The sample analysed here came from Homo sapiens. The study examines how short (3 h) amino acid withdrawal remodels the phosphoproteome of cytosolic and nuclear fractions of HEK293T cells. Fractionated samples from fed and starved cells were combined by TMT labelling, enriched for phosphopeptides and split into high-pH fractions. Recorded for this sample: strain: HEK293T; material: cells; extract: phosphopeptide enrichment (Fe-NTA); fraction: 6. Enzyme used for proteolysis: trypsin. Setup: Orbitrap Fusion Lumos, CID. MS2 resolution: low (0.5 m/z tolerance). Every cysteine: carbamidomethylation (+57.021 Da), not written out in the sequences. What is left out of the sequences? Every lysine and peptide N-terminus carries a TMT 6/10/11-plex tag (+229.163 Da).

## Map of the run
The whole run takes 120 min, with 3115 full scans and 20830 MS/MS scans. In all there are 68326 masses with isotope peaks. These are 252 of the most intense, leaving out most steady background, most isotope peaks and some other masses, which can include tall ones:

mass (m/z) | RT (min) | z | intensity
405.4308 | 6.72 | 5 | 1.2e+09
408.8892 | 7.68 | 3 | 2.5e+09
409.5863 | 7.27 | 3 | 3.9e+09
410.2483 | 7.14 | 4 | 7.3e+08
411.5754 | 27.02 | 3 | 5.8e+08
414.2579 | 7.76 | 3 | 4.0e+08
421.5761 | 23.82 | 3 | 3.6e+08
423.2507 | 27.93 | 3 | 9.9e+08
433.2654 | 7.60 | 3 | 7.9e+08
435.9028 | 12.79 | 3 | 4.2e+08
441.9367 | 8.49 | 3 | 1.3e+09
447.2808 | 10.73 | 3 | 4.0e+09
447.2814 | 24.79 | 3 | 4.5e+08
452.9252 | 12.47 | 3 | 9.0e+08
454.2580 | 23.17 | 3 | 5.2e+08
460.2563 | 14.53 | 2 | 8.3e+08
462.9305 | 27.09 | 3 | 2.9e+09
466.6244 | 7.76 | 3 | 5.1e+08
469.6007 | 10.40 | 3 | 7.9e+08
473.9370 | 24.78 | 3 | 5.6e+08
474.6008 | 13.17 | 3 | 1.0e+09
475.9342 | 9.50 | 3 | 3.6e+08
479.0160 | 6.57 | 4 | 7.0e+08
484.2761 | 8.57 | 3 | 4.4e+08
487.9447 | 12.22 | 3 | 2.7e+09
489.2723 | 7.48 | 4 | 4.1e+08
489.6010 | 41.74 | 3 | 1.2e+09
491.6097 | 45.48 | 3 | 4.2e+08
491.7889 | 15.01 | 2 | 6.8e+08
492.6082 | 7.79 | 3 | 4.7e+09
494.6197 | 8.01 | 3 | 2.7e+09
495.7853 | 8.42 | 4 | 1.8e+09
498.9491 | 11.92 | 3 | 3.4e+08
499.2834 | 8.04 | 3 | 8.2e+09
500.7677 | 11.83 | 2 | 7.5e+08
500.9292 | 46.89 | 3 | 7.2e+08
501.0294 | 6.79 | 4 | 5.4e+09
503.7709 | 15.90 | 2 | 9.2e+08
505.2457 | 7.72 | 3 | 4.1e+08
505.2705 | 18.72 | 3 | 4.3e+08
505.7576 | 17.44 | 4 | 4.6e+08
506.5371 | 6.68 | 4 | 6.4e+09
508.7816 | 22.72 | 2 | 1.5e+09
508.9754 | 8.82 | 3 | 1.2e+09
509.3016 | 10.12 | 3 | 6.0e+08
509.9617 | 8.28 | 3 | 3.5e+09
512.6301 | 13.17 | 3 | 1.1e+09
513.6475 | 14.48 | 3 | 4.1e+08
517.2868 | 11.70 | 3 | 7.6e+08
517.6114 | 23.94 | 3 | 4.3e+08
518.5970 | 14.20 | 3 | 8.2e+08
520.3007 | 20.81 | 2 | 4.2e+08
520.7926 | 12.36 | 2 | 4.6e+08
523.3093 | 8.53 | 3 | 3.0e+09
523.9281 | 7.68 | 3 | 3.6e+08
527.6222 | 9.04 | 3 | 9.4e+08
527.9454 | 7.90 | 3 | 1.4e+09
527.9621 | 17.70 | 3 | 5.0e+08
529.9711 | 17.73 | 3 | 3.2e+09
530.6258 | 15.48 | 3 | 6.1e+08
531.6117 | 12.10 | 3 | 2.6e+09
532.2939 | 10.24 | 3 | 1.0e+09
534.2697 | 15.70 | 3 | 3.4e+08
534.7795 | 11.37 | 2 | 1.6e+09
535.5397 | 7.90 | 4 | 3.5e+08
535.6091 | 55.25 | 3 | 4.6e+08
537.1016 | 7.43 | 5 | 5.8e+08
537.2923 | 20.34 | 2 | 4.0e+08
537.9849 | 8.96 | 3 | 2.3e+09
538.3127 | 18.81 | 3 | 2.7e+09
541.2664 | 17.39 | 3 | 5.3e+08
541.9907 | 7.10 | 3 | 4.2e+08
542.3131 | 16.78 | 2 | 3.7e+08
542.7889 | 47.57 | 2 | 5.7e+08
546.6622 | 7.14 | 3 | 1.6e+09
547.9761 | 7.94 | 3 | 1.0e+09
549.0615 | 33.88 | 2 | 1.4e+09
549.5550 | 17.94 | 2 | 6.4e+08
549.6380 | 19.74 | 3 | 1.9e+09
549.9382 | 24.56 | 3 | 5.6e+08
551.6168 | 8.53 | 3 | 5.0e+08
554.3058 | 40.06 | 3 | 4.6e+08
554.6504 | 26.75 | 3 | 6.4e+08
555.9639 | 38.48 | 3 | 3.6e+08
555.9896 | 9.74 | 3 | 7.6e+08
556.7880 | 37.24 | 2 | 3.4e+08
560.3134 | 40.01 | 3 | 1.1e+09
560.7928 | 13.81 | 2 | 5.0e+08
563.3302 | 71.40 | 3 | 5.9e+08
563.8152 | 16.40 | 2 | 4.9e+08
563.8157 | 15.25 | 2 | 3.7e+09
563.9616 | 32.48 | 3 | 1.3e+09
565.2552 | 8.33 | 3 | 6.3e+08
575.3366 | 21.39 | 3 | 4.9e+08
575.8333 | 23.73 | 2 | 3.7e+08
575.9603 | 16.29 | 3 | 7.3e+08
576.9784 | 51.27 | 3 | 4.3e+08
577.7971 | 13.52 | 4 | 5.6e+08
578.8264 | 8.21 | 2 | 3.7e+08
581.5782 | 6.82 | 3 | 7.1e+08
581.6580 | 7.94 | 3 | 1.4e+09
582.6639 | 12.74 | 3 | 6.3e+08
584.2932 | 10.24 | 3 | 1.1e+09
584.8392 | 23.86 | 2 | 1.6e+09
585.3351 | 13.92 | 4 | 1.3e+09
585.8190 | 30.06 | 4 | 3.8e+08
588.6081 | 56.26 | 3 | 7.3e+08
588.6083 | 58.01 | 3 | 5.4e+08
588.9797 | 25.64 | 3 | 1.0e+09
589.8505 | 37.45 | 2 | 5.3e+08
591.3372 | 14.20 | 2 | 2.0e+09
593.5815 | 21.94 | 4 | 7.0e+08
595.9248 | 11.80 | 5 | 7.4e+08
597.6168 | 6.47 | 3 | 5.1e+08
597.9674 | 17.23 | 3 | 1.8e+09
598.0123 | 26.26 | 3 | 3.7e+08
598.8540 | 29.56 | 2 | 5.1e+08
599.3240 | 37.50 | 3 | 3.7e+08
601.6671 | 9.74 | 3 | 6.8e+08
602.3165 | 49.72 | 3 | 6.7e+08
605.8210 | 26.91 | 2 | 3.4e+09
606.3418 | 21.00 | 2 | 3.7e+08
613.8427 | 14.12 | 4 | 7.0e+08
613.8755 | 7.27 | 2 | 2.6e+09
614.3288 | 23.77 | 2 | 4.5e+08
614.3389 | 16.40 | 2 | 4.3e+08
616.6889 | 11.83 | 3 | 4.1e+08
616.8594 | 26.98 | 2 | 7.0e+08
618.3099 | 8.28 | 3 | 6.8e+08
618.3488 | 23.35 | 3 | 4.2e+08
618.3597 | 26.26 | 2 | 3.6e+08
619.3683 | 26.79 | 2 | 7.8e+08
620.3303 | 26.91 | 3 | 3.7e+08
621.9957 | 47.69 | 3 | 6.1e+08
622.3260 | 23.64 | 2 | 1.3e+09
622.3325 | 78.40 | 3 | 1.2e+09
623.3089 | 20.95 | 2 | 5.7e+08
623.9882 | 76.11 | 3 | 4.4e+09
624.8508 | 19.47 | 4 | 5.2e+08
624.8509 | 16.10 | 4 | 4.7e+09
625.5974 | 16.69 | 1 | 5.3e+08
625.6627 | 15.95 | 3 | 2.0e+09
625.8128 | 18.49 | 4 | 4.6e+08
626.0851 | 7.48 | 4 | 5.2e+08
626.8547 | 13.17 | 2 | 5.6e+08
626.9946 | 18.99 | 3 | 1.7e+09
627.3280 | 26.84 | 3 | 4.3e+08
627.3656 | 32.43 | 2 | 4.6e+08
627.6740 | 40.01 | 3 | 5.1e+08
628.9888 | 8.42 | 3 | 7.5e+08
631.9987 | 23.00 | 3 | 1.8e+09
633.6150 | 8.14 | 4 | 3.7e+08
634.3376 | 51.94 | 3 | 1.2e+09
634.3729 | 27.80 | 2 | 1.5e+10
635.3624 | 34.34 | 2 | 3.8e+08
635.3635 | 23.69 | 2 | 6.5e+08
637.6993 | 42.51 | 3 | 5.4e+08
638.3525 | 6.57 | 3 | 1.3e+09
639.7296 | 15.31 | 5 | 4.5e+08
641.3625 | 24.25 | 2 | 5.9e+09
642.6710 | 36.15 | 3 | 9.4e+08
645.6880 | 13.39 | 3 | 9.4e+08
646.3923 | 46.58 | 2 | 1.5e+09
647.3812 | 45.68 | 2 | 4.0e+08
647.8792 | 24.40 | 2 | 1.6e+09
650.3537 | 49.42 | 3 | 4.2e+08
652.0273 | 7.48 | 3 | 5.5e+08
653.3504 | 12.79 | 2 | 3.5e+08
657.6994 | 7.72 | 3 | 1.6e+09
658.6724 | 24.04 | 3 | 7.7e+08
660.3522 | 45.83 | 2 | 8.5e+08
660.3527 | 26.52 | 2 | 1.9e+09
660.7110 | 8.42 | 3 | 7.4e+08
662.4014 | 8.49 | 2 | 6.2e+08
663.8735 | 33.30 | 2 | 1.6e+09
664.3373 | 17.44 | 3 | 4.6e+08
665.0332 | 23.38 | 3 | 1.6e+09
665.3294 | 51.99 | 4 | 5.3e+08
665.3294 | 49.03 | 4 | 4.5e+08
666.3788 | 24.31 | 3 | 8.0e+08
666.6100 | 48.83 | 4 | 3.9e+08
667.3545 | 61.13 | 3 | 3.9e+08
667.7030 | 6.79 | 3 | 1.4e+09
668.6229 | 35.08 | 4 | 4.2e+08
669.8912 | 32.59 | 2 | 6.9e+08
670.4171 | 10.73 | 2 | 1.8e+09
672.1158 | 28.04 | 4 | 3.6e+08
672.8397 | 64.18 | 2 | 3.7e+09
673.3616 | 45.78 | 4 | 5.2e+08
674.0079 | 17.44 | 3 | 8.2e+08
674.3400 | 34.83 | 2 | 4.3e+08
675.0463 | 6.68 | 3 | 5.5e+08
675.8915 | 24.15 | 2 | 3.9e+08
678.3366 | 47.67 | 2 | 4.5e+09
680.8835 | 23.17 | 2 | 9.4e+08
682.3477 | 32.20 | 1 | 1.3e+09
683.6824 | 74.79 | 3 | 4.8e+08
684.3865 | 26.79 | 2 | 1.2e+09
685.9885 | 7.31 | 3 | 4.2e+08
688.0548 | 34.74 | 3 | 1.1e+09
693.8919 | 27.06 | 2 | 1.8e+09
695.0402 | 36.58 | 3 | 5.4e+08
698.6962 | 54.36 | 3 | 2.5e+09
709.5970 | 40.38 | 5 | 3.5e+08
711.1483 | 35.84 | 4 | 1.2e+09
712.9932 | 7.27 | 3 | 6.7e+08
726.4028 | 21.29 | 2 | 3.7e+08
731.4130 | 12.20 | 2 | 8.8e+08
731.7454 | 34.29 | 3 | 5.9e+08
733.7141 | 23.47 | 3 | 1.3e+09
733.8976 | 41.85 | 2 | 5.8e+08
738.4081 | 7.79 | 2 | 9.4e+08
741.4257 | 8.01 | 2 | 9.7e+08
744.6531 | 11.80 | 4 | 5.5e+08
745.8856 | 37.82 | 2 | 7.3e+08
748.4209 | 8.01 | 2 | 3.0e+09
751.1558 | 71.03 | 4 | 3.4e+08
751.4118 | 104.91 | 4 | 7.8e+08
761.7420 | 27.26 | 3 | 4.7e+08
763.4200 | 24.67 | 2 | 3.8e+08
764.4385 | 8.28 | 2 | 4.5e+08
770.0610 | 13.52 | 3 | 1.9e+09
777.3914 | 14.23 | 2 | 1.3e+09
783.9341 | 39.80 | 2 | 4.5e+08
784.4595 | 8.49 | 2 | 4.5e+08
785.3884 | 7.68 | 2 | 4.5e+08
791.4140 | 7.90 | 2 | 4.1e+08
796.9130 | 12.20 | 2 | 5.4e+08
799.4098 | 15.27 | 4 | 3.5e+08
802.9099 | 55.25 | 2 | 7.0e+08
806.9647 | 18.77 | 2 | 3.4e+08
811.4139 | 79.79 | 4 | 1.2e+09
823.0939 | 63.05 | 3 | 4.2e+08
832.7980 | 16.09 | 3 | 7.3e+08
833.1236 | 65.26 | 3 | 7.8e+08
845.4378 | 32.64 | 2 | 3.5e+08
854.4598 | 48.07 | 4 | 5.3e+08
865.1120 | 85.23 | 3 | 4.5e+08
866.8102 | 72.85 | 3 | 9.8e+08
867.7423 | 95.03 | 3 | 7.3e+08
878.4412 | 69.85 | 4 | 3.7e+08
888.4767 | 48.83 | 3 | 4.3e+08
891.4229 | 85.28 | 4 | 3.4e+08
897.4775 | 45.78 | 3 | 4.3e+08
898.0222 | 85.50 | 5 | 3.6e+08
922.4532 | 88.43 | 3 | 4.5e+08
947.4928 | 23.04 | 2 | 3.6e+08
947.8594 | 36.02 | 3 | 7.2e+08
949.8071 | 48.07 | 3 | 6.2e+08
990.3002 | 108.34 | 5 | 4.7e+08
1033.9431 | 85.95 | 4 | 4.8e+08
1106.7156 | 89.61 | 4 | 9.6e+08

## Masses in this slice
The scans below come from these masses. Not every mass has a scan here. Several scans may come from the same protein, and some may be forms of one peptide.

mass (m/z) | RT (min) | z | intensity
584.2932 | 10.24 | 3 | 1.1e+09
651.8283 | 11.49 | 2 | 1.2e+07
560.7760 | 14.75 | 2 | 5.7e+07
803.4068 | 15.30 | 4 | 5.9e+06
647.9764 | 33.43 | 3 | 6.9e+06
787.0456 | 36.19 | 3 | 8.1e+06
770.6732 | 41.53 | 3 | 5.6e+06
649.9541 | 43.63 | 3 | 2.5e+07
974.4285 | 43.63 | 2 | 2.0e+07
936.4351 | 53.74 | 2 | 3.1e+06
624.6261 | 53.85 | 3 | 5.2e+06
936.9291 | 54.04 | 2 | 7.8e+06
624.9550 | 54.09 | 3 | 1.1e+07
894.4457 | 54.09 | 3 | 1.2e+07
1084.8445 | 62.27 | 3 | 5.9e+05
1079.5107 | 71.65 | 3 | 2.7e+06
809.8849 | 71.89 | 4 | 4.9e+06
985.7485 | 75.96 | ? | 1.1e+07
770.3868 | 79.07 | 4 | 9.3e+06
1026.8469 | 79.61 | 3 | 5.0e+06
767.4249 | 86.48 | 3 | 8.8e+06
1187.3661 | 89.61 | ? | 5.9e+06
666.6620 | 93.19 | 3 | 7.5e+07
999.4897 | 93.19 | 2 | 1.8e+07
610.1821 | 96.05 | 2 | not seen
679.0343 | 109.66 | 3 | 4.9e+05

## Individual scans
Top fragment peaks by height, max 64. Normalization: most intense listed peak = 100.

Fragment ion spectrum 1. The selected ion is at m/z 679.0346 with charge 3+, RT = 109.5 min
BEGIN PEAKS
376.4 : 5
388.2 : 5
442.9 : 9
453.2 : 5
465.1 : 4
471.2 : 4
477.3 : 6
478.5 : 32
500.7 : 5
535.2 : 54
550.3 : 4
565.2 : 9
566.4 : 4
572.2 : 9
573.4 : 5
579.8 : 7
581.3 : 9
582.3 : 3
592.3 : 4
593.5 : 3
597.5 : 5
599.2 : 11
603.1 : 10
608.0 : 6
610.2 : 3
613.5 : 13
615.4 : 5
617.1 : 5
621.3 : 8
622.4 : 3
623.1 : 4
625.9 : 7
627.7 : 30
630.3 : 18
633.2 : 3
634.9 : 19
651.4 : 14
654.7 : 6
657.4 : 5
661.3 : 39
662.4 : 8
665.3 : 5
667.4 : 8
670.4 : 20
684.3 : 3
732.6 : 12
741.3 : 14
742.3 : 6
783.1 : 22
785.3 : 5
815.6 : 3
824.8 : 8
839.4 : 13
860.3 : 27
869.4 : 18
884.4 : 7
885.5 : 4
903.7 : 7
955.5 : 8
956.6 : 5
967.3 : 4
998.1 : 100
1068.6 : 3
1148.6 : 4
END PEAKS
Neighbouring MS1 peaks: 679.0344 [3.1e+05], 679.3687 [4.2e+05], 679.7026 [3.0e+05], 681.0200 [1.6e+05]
Sequences that fit:
* IEIEAVAIQGPLTTAS(+79.97)L [possible]
* IEIEAVAIQGPLTT(+79.97)ASL [possible]
Localization is not certain.
Peak labels for the first candidate:
b6++: 442.9
y4-H2O: 453.2
y4: 471.2
b7++: 478.5
b8++: 535.2
y5: 572.2
b9++: 599.2
b10++: 627.7
y7-H3PO4: 684.3
b12++: 732.6
y8-H3PO4: 741.3
y8-H3PO4 iso1: 742.3
b13++: 783.1
b5: 785.3
y8: 839.4
b15-H2O++: 860.3
y9-H3PO4 or b15++: 869.4
b6: 884.4
b6 iso1: 885.5
b16-H3PO4++: 903.7
b7: 955.5
b7 iso1: 956.6
y9: 967.3
b8: 1068.6

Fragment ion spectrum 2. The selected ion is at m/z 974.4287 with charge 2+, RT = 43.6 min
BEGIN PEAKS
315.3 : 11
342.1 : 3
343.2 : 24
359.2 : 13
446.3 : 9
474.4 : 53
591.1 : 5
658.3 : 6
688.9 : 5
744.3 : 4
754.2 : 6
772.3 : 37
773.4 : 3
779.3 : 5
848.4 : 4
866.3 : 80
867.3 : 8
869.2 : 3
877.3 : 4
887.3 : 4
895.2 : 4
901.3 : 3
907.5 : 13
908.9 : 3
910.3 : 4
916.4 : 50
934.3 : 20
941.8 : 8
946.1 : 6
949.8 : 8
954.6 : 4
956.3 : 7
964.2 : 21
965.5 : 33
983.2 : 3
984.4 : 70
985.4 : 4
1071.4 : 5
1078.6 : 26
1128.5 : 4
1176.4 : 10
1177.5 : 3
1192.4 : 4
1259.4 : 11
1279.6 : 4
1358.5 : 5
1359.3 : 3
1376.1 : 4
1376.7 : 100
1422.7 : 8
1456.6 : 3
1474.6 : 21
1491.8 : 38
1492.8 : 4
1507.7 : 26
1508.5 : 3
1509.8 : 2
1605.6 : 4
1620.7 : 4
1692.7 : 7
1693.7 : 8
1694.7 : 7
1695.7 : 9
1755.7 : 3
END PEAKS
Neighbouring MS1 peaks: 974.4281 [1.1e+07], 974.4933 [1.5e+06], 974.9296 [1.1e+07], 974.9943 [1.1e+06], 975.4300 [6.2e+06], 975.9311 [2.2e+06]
Sequences that fit:
* LMPSNPDSGMYS(+79.97)PSR [probable]
* LMPSNPDSGMYSPS(+79.97)R [unlikely]
Localization is not certain.
Peak labels for the first candidate:
a1: 315.3
y3-NH3: 342.1
b1: 343.2
y3: 359.2
a2: 446.3
b2: 474.4
y5-H3PO4: 591.1
b4: 658.3
y13-H3PO4++: 688.9
a5: 744.3
b5: 772.3
b5 iso1: 773.4
y7-H3PO4: 779.3
y8-H3PO4: 866.3
y8-H3PO4 iso1: 867.3
b6: 869.2
y7: 877.3
y8: 964.2
precursor-H2O++: 965.5
b7: 984.4
b7 iso1: 985.4
b8: 1071.4
y10-H3PO4: 1078.6
b9: 1128.5
y10: 1176.4
y10 iso1: 1177.5
y11-H3PO4: 1192.4
b10: 1259.4
y12-H3PO4: 1279.6
y13-H3PO4: 1376.7
b11: 1422.7
y13-H2O: 1456.6
y13: 1474.6
b12-H3PO4: 1491.8
b12-H3PO4 iso1: 1492.8
y14-H3PO4: 1507.7
y14: 1605.6
b14-H2O: 1755.7

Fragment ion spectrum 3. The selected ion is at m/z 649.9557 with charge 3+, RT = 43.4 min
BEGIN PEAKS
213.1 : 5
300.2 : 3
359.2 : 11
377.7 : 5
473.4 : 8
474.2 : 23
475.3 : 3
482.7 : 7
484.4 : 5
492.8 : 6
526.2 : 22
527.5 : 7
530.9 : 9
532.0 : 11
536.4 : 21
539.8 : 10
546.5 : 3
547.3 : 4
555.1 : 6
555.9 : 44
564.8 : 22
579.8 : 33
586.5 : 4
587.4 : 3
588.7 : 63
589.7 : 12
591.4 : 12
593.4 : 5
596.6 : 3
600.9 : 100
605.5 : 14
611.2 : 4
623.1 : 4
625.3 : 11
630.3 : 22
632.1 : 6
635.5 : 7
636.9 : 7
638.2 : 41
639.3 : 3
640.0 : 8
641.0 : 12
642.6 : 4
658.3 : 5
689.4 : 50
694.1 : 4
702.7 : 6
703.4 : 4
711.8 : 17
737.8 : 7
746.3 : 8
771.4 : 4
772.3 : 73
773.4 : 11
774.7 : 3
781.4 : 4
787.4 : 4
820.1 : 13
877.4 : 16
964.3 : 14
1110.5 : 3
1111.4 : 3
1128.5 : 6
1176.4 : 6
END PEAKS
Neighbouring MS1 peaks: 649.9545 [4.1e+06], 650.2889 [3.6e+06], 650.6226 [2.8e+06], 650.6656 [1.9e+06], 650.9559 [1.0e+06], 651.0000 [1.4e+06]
The same neutral mass as scan 2, in a different charge state and at about the same time. Shared peaks include scan 2's b2, b4, b5, b9, y3, y7, y8 and y10.
Sequences that fit:
* LMPSNPDSGMYS(+79.97)PSR [confident]
Peak labels:
y3: 359.2
b2: 474.2
b2 iso1: 475.3
y8++: 482.7
b7++: 492.8
y4: 526.2
b8++: 536.4
y10-H3PO4++: 539.8
b9-H2O++: 555.9
b9++: 564.8
y10-H2O++: 579.8
y10++: 588.7
y5-H3PO4: 591.4
y11-H3PO4++: 596.6
b10++ or a4: 630.3
b4: 658.3
y5 or y12++: 689.4
b11++: 711.8
y13++: 737.8
b12-H3PO4++: 746.3
b5: 772.3
b5 iso1: 773.4
y6: 820.1
y7: 877.4
y8: 964.3
b9: 1128.5
y10: 1176.4

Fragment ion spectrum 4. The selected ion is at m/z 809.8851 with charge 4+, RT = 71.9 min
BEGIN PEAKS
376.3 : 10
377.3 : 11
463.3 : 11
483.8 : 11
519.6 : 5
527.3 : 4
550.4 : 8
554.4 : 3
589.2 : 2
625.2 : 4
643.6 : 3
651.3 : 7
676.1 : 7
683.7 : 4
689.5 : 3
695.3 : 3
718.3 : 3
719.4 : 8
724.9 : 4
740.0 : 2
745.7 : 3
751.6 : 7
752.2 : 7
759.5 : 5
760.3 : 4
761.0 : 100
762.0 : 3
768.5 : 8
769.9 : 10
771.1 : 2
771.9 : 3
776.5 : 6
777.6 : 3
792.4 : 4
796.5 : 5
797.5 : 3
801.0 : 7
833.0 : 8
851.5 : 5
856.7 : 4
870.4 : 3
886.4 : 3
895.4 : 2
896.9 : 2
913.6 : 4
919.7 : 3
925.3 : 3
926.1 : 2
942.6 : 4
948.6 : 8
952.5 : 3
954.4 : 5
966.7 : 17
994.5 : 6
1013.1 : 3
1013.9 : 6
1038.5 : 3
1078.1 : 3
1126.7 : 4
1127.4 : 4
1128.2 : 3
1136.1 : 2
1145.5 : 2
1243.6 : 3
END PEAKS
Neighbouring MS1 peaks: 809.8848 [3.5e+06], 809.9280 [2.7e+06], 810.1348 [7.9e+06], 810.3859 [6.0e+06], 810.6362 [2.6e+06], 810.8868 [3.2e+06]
Sequences that fit:
* FPPPQELS(+79.97)QDSFGSQASSAPSMTSSK [probable]
Peak labels:
y1: 376.3
b1: 377.3
y2: 463.3
y7++: 483.8
y3: 550.4
a5 or b11++: 768.5
b5: 796.5
b5 iso1: 797.5
y17++: 952.5
y7: 966.7

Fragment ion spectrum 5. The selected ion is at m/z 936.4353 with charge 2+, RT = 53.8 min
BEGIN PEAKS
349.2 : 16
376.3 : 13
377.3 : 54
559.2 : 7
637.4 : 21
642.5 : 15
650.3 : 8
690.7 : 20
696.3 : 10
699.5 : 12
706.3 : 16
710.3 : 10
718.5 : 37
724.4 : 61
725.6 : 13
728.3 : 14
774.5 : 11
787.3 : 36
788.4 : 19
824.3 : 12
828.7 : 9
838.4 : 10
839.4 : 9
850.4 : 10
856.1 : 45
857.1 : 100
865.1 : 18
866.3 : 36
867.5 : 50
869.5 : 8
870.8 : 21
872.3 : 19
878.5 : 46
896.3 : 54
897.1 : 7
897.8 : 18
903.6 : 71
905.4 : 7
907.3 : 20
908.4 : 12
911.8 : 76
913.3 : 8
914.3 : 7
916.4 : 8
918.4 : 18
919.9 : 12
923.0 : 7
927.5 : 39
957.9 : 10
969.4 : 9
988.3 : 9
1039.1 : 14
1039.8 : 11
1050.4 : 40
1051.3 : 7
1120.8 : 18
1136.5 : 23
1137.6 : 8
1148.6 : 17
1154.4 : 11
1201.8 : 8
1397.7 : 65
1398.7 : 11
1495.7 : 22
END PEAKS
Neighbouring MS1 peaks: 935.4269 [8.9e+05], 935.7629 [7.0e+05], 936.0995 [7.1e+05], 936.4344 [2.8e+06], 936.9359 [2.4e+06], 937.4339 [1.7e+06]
Sequences that fit:
* FPYSPS(+79.97)PPMANGAAR [confident]
Peak labels:
a1: 349.2
b1: 377.3
y6: 559.2
b3: 637.4
a4: 696.3
y14-H3PO4++: 699.5
b4-H2O: 706.3
b4: 724.4
y8: 787.3
y8 iso1: 788.4
y9-NH3: 867.5
precursor-H2O++: 927.5
y11: 1148.6
y14-H3PO4: 1397.7
y13: 1398.7
y14: 1495.7

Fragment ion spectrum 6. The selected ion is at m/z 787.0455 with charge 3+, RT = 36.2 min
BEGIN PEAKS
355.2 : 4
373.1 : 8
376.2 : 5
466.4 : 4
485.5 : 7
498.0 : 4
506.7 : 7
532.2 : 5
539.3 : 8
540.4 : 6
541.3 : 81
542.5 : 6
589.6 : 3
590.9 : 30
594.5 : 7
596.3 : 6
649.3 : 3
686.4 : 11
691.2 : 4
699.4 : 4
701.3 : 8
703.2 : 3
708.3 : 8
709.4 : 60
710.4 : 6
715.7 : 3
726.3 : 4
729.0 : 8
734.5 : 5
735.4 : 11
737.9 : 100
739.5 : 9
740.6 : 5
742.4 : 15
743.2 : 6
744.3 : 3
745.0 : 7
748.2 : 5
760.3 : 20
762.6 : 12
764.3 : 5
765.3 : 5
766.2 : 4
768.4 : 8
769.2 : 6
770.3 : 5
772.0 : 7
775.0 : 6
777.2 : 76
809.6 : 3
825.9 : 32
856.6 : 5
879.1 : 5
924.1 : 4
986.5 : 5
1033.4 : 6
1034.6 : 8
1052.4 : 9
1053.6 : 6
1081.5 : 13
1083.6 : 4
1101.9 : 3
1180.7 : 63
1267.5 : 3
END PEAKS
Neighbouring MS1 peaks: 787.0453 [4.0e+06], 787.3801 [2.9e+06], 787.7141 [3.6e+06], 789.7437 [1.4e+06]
Sequences that fit:
* GGLHDFRS(+79.97)PPPGMGLNQNR [confident]
Peak labels:
b8-H3PO4++: 541.3
y11++: 590.9
b4: 594.5
y6: 701.3
b5: 709.4
b5 iso1: 710.4
b12-H3PO4++: 715.7
b18+++: 729.0
b12++: 764.3
y14-H3PO4++: 777.2
b14-H3PO4++: 809.6
y14++: 825.9
b6: 856.6
y9: 986.5
b8-H3PO4: 1081.5
y10: 1083.6
y11: 1180.7

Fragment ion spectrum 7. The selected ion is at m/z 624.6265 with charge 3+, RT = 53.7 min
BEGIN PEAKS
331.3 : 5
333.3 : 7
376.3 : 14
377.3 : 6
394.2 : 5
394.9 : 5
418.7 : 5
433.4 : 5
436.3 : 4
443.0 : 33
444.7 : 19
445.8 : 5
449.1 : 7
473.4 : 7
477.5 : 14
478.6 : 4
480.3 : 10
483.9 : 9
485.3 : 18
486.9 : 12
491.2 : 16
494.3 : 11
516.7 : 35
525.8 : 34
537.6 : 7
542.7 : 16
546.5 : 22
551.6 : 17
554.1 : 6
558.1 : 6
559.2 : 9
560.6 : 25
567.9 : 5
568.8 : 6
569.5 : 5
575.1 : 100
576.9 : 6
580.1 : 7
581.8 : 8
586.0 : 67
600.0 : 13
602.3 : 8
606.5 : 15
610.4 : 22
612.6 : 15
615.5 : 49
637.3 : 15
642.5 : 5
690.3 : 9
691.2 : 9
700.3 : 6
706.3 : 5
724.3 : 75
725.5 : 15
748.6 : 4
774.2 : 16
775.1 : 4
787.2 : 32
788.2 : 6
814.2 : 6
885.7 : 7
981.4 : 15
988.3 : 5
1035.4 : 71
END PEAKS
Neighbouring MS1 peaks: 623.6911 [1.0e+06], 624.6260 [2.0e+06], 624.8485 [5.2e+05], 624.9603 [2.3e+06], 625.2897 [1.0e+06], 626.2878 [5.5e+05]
The same neutral mass as scan 5, at another charge and at about the same time. Shared peaks include scan 5's b3, b4, y6 and y8.
Sequences that fit:
* FPYSPS(+79.97)PPMANGAAR [probable]
Peak labels:
y8++: 394.2
y9++: 443.0
b7-H3PO4++: 494.3
y11-H3PO4++ or y10++: 525.8
b8-H3PO4++: 542.7
y6: 559.2
y11++: 575.1
b3: 637.3
y7: 690.3
b4-H2O: 706.3
b4: 724.3
b4 iso1: 725.5
y8: 787.2
y8 iso1: 788.2
b6: 988.3

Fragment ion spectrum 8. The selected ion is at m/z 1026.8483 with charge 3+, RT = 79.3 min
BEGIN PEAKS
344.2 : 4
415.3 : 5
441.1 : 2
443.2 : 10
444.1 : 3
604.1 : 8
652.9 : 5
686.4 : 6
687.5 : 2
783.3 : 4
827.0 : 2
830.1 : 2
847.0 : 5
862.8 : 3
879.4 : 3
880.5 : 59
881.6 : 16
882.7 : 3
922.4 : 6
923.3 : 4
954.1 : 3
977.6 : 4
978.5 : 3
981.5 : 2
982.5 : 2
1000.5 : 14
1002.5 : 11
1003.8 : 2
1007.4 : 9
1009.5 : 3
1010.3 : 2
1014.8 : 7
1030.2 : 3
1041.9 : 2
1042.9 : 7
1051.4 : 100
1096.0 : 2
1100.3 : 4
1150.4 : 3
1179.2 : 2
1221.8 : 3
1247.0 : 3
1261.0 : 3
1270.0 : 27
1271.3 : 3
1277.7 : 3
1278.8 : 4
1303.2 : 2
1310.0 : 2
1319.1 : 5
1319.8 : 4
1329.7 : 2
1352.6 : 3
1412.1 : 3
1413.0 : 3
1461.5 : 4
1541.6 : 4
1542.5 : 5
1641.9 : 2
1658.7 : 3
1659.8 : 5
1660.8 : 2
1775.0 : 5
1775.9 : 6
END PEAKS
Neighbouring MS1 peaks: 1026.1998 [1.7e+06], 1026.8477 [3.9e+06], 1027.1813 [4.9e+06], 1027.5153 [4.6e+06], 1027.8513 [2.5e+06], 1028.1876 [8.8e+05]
Sequences that fit:
* NVPPGLDEYNPFSDS(+79.97)RTPPPGGVK [likely]
* NVPPGLDEYNPFSDSRT(+79.97)PPPGGVK [unlikely]
Localization is not certain.
Peak labels for the first candidate:
b1: 344.2
a2: 415.3
b2: 443.2
b2 iso1: 444.1
y10-H3PO4++: 604.1
y10++: 652.9
y5: 686.4
y5 iso1: 687.5
y14-H3PO4++: 827.0
y7: 880.5
y7 iso1: 881.6
y8: 981.5
b16-H3PO4++: 1000.5
y17-H3PO4++: 1030.2
b8 or b17-H3PO4++: 1051.4
y21-H2O++: 1261.0
y21++: 1270.0
b23-H3PO4++: 1303.2
b13: 1659.8
b13 iso1: 1660.8

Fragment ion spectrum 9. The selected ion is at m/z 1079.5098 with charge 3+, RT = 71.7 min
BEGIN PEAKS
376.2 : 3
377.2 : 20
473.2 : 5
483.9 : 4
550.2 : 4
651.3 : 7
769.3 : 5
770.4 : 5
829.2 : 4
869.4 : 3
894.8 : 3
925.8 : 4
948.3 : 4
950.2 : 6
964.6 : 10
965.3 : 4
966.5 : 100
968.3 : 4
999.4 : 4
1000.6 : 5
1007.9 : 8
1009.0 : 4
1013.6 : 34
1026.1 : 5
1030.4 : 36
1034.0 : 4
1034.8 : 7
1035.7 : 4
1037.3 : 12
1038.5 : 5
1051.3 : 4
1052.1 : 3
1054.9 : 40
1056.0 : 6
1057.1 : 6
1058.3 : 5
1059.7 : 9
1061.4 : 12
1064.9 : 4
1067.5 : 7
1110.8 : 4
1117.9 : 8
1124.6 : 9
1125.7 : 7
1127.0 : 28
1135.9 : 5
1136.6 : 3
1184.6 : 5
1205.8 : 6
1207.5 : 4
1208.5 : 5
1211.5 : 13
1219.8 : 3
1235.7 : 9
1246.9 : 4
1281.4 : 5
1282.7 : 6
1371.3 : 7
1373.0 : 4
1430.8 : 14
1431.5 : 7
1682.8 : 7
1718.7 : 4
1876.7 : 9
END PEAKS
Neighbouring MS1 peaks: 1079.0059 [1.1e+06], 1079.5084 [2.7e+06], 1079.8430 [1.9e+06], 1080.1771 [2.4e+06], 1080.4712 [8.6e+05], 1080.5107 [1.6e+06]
Same neutral mass as scan 4, at another charge and at about the same time. Recurring here: scan 4's b1, y1, y3, y7 and y7++.
Sequences that fit:
* FPPPQELS(+79.97)QDSFGSQASSAPSMTSSK [likely]
* FPPPQELSQDS(+79.97)FGSQASSAPSMTSSK [unlikely]
* FPPPQELSQDSFGS(+79.97)QASSAPSMTSSK [unlikely]
Localization is not certain.
Peak labels for the first candidate:
y1: 376.2
b1: 377.2
y7++: 483.9
y3: 550.2
y4: 651.3
y6: 869.4
b16-H3PO4++: 964.6
y7: 966.5
b16++: 1013.6
y8: 1037.3
b17++: 1057.1
y9: 1124.6
y9 iso1: 1125.7
b19-H2O++: 1127.0
b20++: 1184.6
y10: 1211.5
b9-H3PO4: 1235.7
y11: 1282.7
y25++ or b10-H2O: 1430.8
b12: 1682.8

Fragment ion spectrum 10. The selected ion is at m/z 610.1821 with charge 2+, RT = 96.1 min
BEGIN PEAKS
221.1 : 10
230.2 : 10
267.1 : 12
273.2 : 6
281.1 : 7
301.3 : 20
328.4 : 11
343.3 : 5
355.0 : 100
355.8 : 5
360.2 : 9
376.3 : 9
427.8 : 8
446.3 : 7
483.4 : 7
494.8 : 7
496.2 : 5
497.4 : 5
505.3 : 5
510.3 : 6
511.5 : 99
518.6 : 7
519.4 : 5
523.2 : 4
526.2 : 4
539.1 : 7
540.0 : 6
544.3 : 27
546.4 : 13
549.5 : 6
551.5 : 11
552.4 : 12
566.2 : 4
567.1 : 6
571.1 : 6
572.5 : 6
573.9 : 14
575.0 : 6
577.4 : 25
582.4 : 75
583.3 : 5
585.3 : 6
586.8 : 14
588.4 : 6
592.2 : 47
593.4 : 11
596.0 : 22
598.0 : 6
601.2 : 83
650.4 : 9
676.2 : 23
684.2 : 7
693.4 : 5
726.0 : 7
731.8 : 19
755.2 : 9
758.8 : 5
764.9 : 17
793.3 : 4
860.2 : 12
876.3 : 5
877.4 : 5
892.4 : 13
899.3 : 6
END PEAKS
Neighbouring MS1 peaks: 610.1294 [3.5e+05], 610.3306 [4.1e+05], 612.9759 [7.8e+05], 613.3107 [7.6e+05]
Sequences that fit: not identified

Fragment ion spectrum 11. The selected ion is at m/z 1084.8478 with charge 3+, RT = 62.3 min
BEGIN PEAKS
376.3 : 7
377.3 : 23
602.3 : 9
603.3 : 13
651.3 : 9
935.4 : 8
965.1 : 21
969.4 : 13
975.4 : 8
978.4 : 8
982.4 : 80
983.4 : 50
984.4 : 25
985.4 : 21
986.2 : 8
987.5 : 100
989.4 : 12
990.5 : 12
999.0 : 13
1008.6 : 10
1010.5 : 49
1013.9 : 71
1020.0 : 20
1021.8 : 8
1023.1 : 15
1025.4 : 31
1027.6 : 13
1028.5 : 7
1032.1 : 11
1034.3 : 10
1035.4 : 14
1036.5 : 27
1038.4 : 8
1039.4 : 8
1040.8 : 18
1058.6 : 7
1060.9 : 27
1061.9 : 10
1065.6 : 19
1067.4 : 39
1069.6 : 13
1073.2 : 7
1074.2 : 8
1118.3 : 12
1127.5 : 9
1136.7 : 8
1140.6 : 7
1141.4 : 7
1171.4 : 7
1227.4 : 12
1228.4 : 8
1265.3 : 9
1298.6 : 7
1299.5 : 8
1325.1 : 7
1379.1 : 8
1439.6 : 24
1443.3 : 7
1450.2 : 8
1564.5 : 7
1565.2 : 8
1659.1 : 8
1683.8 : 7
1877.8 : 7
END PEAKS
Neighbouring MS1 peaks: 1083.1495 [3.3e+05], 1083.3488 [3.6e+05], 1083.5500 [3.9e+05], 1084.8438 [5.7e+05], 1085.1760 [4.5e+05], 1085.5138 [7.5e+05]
Relative to scan 4, this peptide measures about 16.01 Da heavier. Shared peaks include scan 4's b1 and y1. Moved by the same mass: scan 4's y7 to 982.4.
Sequences that fit:
* FPPPQELS(+79.97)QDSFGSQASSAPSM(+15.99)TSSK [possible]
* FPPPQELSQDS(+79.97)FGSQASSAPSM(+15.99)TSSK [unlikely]
* FPPPQELSQDSFGS(+79.97)QASSAPSM(+15.99)TSSK [unlikely]
Localization is not certain.
Peak labels for the first candidate:
y1: 376.3
b1: 377.3
b8++: 603.3
y4: 651.3
b15++: 978.4
y7: 982.4
y7 iso1: 983.4
a7: 1010.5
b16++: 1013.9
y8-H2O: 1035.4
y8-NH3: 1036.5
b7: 1038.4
y9: 1140.6
y10: 1227.4
y10 iso1: 1228.4
y11: 1298.6
b25++: 1439.6

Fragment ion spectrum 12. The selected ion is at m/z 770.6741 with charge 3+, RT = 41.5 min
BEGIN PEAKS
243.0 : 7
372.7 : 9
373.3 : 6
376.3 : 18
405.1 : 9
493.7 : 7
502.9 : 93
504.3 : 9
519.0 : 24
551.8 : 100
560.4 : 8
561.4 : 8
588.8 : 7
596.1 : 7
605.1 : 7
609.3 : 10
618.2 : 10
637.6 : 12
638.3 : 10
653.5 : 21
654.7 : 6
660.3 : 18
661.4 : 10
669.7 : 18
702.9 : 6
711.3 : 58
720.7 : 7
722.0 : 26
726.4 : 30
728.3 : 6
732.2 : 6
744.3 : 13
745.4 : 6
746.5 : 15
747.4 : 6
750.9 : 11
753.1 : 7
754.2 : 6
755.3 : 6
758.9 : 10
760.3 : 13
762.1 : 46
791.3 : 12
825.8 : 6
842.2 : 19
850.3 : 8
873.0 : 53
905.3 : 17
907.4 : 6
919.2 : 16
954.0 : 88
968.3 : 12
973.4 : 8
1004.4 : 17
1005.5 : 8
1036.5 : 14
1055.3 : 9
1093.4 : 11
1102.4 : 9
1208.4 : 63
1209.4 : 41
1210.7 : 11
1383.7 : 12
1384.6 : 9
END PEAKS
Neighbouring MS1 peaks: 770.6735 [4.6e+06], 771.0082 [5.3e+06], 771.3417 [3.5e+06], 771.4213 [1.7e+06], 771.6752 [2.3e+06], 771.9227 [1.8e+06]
Sequences that fit:
* MGGGGAMNMGDPYGS(+79.97)GGQK [confident]
Peak labels:
y6-H3PO4++: 372.7
y1: 376.3
y8-H3PO4++: 502.9
y2: 504.3
b9++: 519.0
y8++: 551.8
y9-H3PO4++: 560.4
y10-H3PO4++: 588.8
y9++: 609.3
y4: 618.2
y10++: 637.6
b12++: 653.5
b6: 660.3
b6 iso1: 661.4
y12-H3PO4++: 711.3
y6-H3PO4: 744.3
y6-H3PO4 iso1: 745.4
y12++: 760.3
b7: 791.3
y13++: 825.8
y6: 842.2
b8: 905.3
y7-H3PO4: 907.4
b18-H3PO4++: 919.2
b18++: 968.3
y8-H3PO4: 1004.4
b9: 1036.5
b10: 1093.4
y8: 1102.4
b11: 1208.4
b11 iso1: 1209.4

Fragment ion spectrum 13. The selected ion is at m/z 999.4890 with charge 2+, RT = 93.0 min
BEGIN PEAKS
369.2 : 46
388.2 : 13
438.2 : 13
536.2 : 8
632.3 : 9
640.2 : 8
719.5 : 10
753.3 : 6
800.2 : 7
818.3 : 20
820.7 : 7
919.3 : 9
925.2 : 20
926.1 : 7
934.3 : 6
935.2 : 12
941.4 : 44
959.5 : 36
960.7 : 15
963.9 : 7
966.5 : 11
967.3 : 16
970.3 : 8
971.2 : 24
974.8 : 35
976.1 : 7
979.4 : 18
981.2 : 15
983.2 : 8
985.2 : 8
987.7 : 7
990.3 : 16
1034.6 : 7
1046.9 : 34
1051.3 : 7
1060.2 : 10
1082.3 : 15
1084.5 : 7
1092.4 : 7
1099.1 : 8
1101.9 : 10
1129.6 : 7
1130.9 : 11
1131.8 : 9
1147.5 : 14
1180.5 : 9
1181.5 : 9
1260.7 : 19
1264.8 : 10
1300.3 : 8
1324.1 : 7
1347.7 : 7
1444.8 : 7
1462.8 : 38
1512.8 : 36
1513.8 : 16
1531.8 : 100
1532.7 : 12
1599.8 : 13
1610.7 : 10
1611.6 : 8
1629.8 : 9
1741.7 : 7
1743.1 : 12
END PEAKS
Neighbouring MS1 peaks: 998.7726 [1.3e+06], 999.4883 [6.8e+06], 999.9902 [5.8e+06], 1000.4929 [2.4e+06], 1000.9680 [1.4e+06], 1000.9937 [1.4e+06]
Sequences that fit:
* ASPFSVESLLSDS(+79.97)PPR [confident]
Peak labels:
y3: 369.2
b2: 388.2
y4-H3PO4: 438.2
y4: 536.2
b4: 632.3
y6-H3PO4: 640.2
b5: 719.5
y7-H3PO4: 753.3
b6: 818.3
precursor-H2O++: 990.3
b8: 1034.6
y9: 1051.3
b9-H2O: 1129.6
b9: 1147.5
y10: 1180.5
y11-H3PO4: 1181.5
b10: 1260.7
b11: 1347.7
b12-H2O: 1444.8
b12: 1462.8
y14-H3PO4: 1512.8
b13-H3PO4: 1531.8
b13-H3PO4 iso1: 1532.7
y15-H3PO4: 1599.8
y14: 1610.7
b13: 1629.8

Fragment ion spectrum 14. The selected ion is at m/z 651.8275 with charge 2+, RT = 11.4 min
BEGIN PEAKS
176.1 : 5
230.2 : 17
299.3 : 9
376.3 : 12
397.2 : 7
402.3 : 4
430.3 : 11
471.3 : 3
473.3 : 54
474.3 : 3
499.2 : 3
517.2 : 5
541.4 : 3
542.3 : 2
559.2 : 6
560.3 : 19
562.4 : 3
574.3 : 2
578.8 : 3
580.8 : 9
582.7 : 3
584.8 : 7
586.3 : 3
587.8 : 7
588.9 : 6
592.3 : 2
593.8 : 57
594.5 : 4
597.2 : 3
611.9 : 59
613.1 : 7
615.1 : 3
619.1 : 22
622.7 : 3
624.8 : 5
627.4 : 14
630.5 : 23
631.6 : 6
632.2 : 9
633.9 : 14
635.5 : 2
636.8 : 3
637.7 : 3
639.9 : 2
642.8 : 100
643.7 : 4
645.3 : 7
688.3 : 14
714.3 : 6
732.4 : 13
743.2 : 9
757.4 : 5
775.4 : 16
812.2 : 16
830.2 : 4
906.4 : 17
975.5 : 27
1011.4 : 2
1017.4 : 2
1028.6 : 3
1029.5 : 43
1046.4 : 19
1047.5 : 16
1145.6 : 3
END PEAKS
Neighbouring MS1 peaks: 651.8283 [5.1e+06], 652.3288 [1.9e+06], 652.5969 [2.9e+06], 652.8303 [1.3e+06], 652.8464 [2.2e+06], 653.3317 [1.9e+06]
Sequences that fit:
* S(+79.97)MSGASPK [confident]
Peak labels:
y1: 376.3
b1: 397.2
b2-H3PO4: 430.3
y2: 473.3
y2 iso1: 474.3
b3-H3PO4: 517.2
y3: 560.3
b4-H3PO4: 574.3
b3-H2O: 597.2
b3: 615.1
precursor-H2O++: 642.8
b5-H3PO4: 645.3
y5: 688.3
b6-H3PO4: 732.4
b5: 743.2
y6-H2O: 757.4
y6: 775.4
b6-H2O: 812.2
b6: 830.2
y7: 906.4

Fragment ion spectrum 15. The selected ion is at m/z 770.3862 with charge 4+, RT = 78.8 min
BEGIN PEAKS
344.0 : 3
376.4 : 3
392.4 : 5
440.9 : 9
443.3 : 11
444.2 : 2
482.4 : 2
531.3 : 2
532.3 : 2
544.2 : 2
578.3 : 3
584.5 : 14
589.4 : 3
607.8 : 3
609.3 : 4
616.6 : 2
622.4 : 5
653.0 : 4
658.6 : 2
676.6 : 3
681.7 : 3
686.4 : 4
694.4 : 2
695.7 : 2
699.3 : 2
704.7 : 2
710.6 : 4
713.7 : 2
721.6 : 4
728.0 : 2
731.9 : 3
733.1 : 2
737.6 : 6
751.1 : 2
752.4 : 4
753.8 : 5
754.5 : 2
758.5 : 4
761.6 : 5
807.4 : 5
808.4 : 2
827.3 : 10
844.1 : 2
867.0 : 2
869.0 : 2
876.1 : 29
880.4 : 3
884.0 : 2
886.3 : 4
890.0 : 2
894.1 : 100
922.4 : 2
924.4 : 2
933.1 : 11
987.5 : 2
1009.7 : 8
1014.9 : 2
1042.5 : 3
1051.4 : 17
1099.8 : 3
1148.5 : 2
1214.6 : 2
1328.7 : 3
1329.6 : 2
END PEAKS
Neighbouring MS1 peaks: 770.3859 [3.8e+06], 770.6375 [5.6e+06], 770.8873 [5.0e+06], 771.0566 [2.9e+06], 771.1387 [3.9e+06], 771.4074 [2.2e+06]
Sequences that fit:
* NVPPGLDEYNPFSDSRT(+79.97)PPPGGVK [probable]
Peak labels:
y1: 376.4
y7++: 440.9
b2: 443.3
b2 iso1: 444.2
y8++: 531.3
y14+++: 584.5
y4: 589.4
y10++: 653.0
y5: 686.4
y12++: 753.8
b6: 807.4
b6 iso1: 808.4
y13++: 827.3
y14++: 876.1
y7: 880.4
y15++: 933.1
b8: 1051.4
b9: 1214.6
b10: 1328.7
b10 iso1: 1329.6

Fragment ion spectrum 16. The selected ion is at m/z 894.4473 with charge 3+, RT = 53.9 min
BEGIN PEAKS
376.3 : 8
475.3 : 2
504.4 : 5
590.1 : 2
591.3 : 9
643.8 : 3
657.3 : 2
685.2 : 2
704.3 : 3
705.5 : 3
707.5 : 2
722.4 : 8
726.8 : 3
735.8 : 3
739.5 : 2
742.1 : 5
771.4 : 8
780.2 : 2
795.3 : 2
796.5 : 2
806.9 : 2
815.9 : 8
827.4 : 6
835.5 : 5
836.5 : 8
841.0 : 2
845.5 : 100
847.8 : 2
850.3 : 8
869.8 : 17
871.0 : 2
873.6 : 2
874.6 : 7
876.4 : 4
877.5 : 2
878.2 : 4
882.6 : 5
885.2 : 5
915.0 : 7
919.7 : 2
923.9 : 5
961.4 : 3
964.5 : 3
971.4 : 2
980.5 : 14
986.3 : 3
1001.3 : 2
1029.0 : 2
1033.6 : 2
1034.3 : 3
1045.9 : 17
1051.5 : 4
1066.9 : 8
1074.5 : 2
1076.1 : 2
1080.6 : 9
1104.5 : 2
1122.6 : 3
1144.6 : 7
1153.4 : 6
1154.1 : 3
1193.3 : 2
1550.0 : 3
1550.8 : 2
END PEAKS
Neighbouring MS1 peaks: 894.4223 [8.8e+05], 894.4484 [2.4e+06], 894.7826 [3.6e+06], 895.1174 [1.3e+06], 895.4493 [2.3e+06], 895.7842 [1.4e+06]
Sequences that fit:
* HSPAGSQALQTT(+79.97)AASELMSQK [possible]
* HS(+79.97)PAGSQALQTTAASELMSQK [unlikely]
* HSPAGSQALQT(+79.97)TAASELMSQK [unlikely]
Localization is not certain.
Peak labels for the first candidate:
y1: 376.3
y2: 504.4
y3: 591.3
y4-H2O: 704.3
y4: 722.4
b12-H2O++: 735.8
b13-H2O++: 771.4
b14++: 815.9
y5: 835.5
y14-H3PO4++: 845.5
b7-H2O: 876.4
b7-H2O iso1: 877.5
b16-H2O++: 915.0
b16++: 923.9
y6: 964.5
b17++: 980.5
y7-H2O: 1033.6
b18++: 1045.9
y7: 1051.5
b19-H2O++: 1080.6
y8: 1122.6

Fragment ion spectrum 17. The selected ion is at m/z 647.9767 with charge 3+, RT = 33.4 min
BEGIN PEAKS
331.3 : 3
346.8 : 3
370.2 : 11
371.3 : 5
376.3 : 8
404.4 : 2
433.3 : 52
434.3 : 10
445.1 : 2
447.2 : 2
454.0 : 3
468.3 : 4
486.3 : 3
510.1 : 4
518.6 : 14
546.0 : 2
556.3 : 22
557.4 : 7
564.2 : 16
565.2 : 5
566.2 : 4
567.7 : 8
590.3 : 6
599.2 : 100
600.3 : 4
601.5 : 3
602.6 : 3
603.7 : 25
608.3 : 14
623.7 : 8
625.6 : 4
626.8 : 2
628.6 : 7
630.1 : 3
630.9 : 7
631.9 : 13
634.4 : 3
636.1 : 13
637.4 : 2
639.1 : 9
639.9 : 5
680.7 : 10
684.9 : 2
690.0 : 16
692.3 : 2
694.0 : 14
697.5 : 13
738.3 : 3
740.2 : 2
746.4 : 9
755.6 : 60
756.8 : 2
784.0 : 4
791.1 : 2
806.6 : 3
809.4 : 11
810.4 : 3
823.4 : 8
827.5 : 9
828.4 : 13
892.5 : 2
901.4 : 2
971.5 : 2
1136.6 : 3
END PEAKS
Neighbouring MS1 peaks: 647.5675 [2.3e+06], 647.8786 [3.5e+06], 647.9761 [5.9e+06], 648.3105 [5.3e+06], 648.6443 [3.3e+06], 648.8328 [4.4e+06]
Sequences that fit:
* TPQPSS(+79.97)PMDQMGK [probable]
Peak labels:
b1: 331.3
y1: 376.3
y2: 433.3
y2 iso1: 434.3
y7++: 518.6
b3: 556.3
b3 iso1: 557.4
y3: 564.2
y3 iso1: 565.2
b10-H2O++: 680.7
b10++: 690.0
y4: 692.3
y10++: 694.0
b11-H2O++: 746.4
b11++: 755.6
b6-H3PO4: 809.4
b6-H3PO4 iso1: 810.4

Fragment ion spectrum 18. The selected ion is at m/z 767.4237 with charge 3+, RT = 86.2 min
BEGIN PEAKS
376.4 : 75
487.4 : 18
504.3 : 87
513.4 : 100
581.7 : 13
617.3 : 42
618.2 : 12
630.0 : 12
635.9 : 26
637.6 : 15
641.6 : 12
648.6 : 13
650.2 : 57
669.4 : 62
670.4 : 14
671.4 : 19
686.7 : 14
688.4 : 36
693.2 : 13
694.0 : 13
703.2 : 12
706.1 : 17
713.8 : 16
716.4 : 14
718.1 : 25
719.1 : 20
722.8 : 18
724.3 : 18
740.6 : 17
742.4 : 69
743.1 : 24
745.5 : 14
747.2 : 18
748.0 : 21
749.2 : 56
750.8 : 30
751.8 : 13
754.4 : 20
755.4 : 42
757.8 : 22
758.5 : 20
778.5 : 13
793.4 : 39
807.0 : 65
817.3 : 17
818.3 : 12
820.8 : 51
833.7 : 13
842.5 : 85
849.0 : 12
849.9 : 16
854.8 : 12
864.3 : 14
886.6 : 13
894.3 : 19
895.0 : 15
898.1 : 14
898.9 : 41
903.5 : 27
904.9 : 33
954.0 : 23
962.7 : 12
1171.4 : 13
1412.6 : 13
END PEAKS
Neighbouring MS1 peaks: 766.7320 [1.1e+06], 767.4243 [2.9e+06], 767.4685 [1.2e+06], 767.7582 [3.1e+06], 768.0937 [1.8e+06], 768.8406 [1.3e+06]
Sequences that fit:
* LGLPPLT(+79.97)PEQQEALQK [confident]
Peak labels:
y1: 376.4
y2-NH3: 487.4
y2: 504.3
b3: 513.4
y3: 617.3
y3 iso1: 618.2
y9++: 650.2
b10-H2O++: 669.4
y4-NH3: 671.4
y4: 688.4
b11++: 742.4
b13-H3PO4++: 793.4
b12++: 807.0
b6: 820.8
b13-H2O++: 833.7
b13++: 842.5
b14++: 898.9
b7-H3PO4: 903.5

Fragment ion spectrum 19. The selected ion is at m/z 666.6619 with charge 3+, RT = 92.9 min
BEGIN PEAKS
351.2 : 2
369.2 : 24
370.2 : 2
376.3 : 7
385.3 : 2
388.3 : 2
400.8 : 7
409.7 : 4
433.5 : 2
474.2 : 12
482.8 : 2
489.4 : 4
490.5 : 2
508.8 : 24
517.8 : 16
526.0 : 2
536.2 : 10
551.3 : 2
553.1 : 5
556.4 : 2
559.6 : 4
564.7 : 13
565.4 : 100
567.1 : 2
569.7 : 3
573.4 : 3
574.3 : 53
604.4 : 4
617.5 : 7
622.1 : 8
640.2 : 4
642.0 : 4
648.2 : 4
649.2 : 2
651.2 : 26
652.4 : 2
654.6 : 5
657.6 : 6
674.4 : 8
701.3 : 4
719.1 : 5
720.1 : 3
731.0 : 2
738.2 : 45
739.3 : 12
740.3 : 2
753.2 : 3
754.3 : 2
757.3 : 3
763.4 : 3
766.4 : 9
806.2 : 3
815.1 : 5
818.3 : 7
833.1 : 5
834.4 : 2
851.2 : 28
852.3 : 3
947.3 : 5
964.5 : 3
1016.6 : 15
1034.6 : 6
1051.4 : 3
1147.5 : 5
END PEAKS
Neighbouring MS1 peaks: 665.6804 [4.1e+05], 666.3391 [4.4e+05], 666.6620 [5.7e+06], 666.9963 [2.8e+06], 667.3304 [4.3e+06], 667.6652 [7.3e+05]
The same neutral mass as scan 13, at another charge and at about the same time. The peaks in common include that scan's b2, b6, b8, b9, y3, y4 and y9.
Sequences that fit:
* ASPFSVESLLSDS(+79.97)PPR [confident]
Peak labels:
y3: 369.2
b2: 388.3
y8++: 482.8
b8-H2O++: 508.8
y4: 536.2
y5-H3PO4: 553.1
b9-H2O++: 565.4
b9++: 574.3
y5: 651.2
y5 iso1: 652.4
b5-H2O: 701.3
y6: 738.2
y6 iso1: 739.3
y7-H3PO4: 753.2
b13-H3PO4++: 766.4
b6: 818.3
y7: 851.2
y7 iso1: 852.3
y8: 964.5
b8: 1034.6
y9: 1051.4
b9: 1147.5

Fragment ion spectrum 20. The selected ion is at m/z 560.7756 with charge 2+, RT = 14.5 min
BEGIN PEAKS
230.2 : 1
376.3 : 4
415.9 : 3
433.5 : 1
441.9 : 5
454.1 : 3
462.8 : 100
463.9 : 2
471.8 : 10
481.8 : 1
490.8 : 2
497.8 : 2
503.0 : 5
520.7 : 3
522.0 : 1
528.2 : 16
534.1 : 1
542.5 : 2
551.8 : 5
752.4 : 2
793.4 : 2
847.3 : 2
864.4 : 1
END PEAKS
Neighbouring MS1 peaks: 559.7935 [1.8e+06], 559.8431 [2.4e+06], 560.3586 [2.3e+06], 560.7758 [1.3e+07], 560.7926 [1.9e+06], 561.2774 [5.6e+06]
Sequences that fit: unknown

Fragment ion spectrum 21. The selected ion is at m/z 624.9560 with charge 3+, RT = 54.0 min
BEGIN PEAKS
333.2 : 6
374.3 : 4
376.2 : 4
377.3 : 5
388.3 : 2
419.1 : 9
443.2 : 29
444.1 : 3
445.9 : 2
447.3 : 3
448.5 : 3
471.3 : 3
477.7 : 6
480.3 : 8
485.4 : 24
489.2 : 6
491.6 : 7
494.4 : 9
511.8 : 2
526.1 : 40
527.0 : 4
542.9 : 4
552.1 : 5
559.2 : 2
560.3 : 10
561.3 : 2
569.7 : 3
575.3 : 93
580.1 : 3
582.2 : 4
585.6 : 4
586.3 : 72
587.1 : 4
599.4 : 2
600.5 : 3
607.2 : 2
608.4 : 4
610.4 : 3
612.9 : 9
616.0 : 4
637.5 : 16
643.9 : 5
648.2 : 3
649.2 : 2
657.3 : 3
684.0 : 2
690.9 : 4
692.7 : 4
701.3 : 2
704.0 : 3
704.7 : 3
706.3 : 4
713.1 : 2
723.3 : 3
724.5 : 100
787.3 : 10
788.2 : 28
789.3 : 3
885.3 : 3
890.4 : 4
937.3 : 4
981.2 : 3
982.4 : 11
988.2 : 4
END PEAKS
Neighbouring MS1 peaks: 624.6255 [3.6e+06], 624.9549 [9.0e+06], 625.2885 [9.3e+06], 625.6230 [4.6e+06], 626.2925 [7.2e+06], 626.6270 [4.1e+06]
Relative to scan 7, the neutral mass is about 0.99 Da heavier. Shared peaks include scan 7's b3, b4, y9++ and y11++.
Sequences that fit:
* FPYSPS(+79.97)PPMAN(+0.98)GAAR [probable]
Peak labels:
y4: 374.3
b1: 377.3
y9++: 443.2
y5: 489.2
b7-H3PO4++: 494.4
y6: 560.3
y6 iso1: 561.3
y11++: 575.3
b3: 637.5
b4: 724.5
y8: 788.2
y8 iso1: 789.3

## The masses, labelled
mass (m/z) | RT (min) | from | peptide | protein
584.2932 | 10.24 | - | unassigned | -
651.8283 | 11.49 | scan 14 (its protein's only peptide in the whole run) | S(+79.97)MSGASPK | CDC25A (rests on one peptide)
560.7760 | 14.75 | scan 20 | unassigned | -
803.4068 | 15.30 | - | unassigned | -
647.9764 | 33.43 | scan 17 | TPQPSS(+79.97)PMDQMGK | ARID1A
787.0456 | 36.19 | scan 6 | GGLHDFRS(+79.97)PPPGMGLNQNR | SFPQ
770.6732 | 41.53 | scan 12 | MGGGGAMNMGDPYGS(+79.97)GGQK | SFPQ
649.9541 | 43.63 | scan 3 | LMPSNPDSGMYS(+79.97)PSR | ARID1A
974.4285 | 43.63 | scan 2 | LMPSNPDSGMYS(+79.97)PSR (site uncertain) | ARID1A
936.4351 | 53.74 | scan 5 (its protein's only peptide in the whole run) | FPYSPS(+79.97)PPMANGAAR | GATA6 (rests on one peptide)
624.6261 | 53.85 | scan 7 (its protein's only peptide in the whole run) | FPYSPS(+79.97)PPMANGAAR | GATA6 (rests on one peptide)
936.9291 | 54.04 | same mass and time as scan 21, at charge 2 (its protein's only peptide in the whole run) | FPYSPS(+79.97)PPMAN(+0.98)GAAR | GATA6 (rests on one peptide)
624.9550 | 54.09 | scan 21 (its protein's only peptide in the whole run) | FPYSPS(+79.97)PPMAN(+0.98)GAAR | GATA6 (rests on one peptide)
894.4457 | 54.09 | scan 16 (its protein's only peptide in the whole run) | HSPAGSQALQTT(+79.97)AASELMSQK (site uncertain) | NFXL1 (rests on one peptide)
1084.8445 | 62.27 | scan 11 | FPPPQELS(+79.97)QDSFGSQASSAPSM(+15.99)TSSK (site uncertain) | ARID1A
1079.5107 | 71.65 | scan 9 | FPPPQELS(+79.97)QDSFGSQASSAPSMTSSK (site uncertain) | ARID1A
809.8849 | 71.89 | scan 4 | FPPPQELS(+79.97)QDSFGSQASSAPSMTSSK | ARID1A
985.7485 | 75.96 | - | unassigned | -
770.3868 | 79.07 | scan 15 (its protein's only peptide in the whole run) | NVPPGLDEYNPFSDSRT(+79.97)PPPGGVK | SCAMP1 (rests on one peptide)
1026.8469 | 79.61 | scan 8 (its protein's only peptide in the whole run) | NVPPGLDEYNPFSDS(+79.97)RTPPPGGVK (site uncertain) | SCAMP1 (rests on one peptide)
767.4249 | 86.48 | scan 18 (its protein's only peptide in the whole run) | LGLPPLT(+79.97)PEQQEALQK | PUF60 (rests on one peptide)
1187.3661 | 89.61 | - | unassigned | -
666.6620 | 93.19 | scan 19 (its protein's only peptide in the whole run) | ASPFSVESLLSDS(+79.97)PPR | UNCX (rests on one peptide)
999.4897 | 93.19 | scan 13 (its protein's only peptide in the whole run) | ASPFSVESLLSDS(+79.97)PPR | UNCX (rests on one peptide)
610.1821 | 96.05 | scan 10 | unassigned | -
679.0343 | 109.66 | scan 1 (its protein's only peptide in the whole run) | IEIEAVAIQGPLTTAS(+79.97)L (site uncertain) | RIDA (rests on one peptide)

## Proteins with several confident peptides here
- Scans 2, 3, 4, 9, 11 and 17: 3 peptides of AT-rich interactive domain-containing protein 1A (ARID1A, O14497). These scans cover residues 377-389, 597-622 and 1309-1323 of its 2285 residues.
- Scans 6 and 12: 2 peptides of Splicing factor, proline- and glutamine-rich (SFPQ, P23246). These scans cover residues 26-44 and 612-630 of its 707 residues.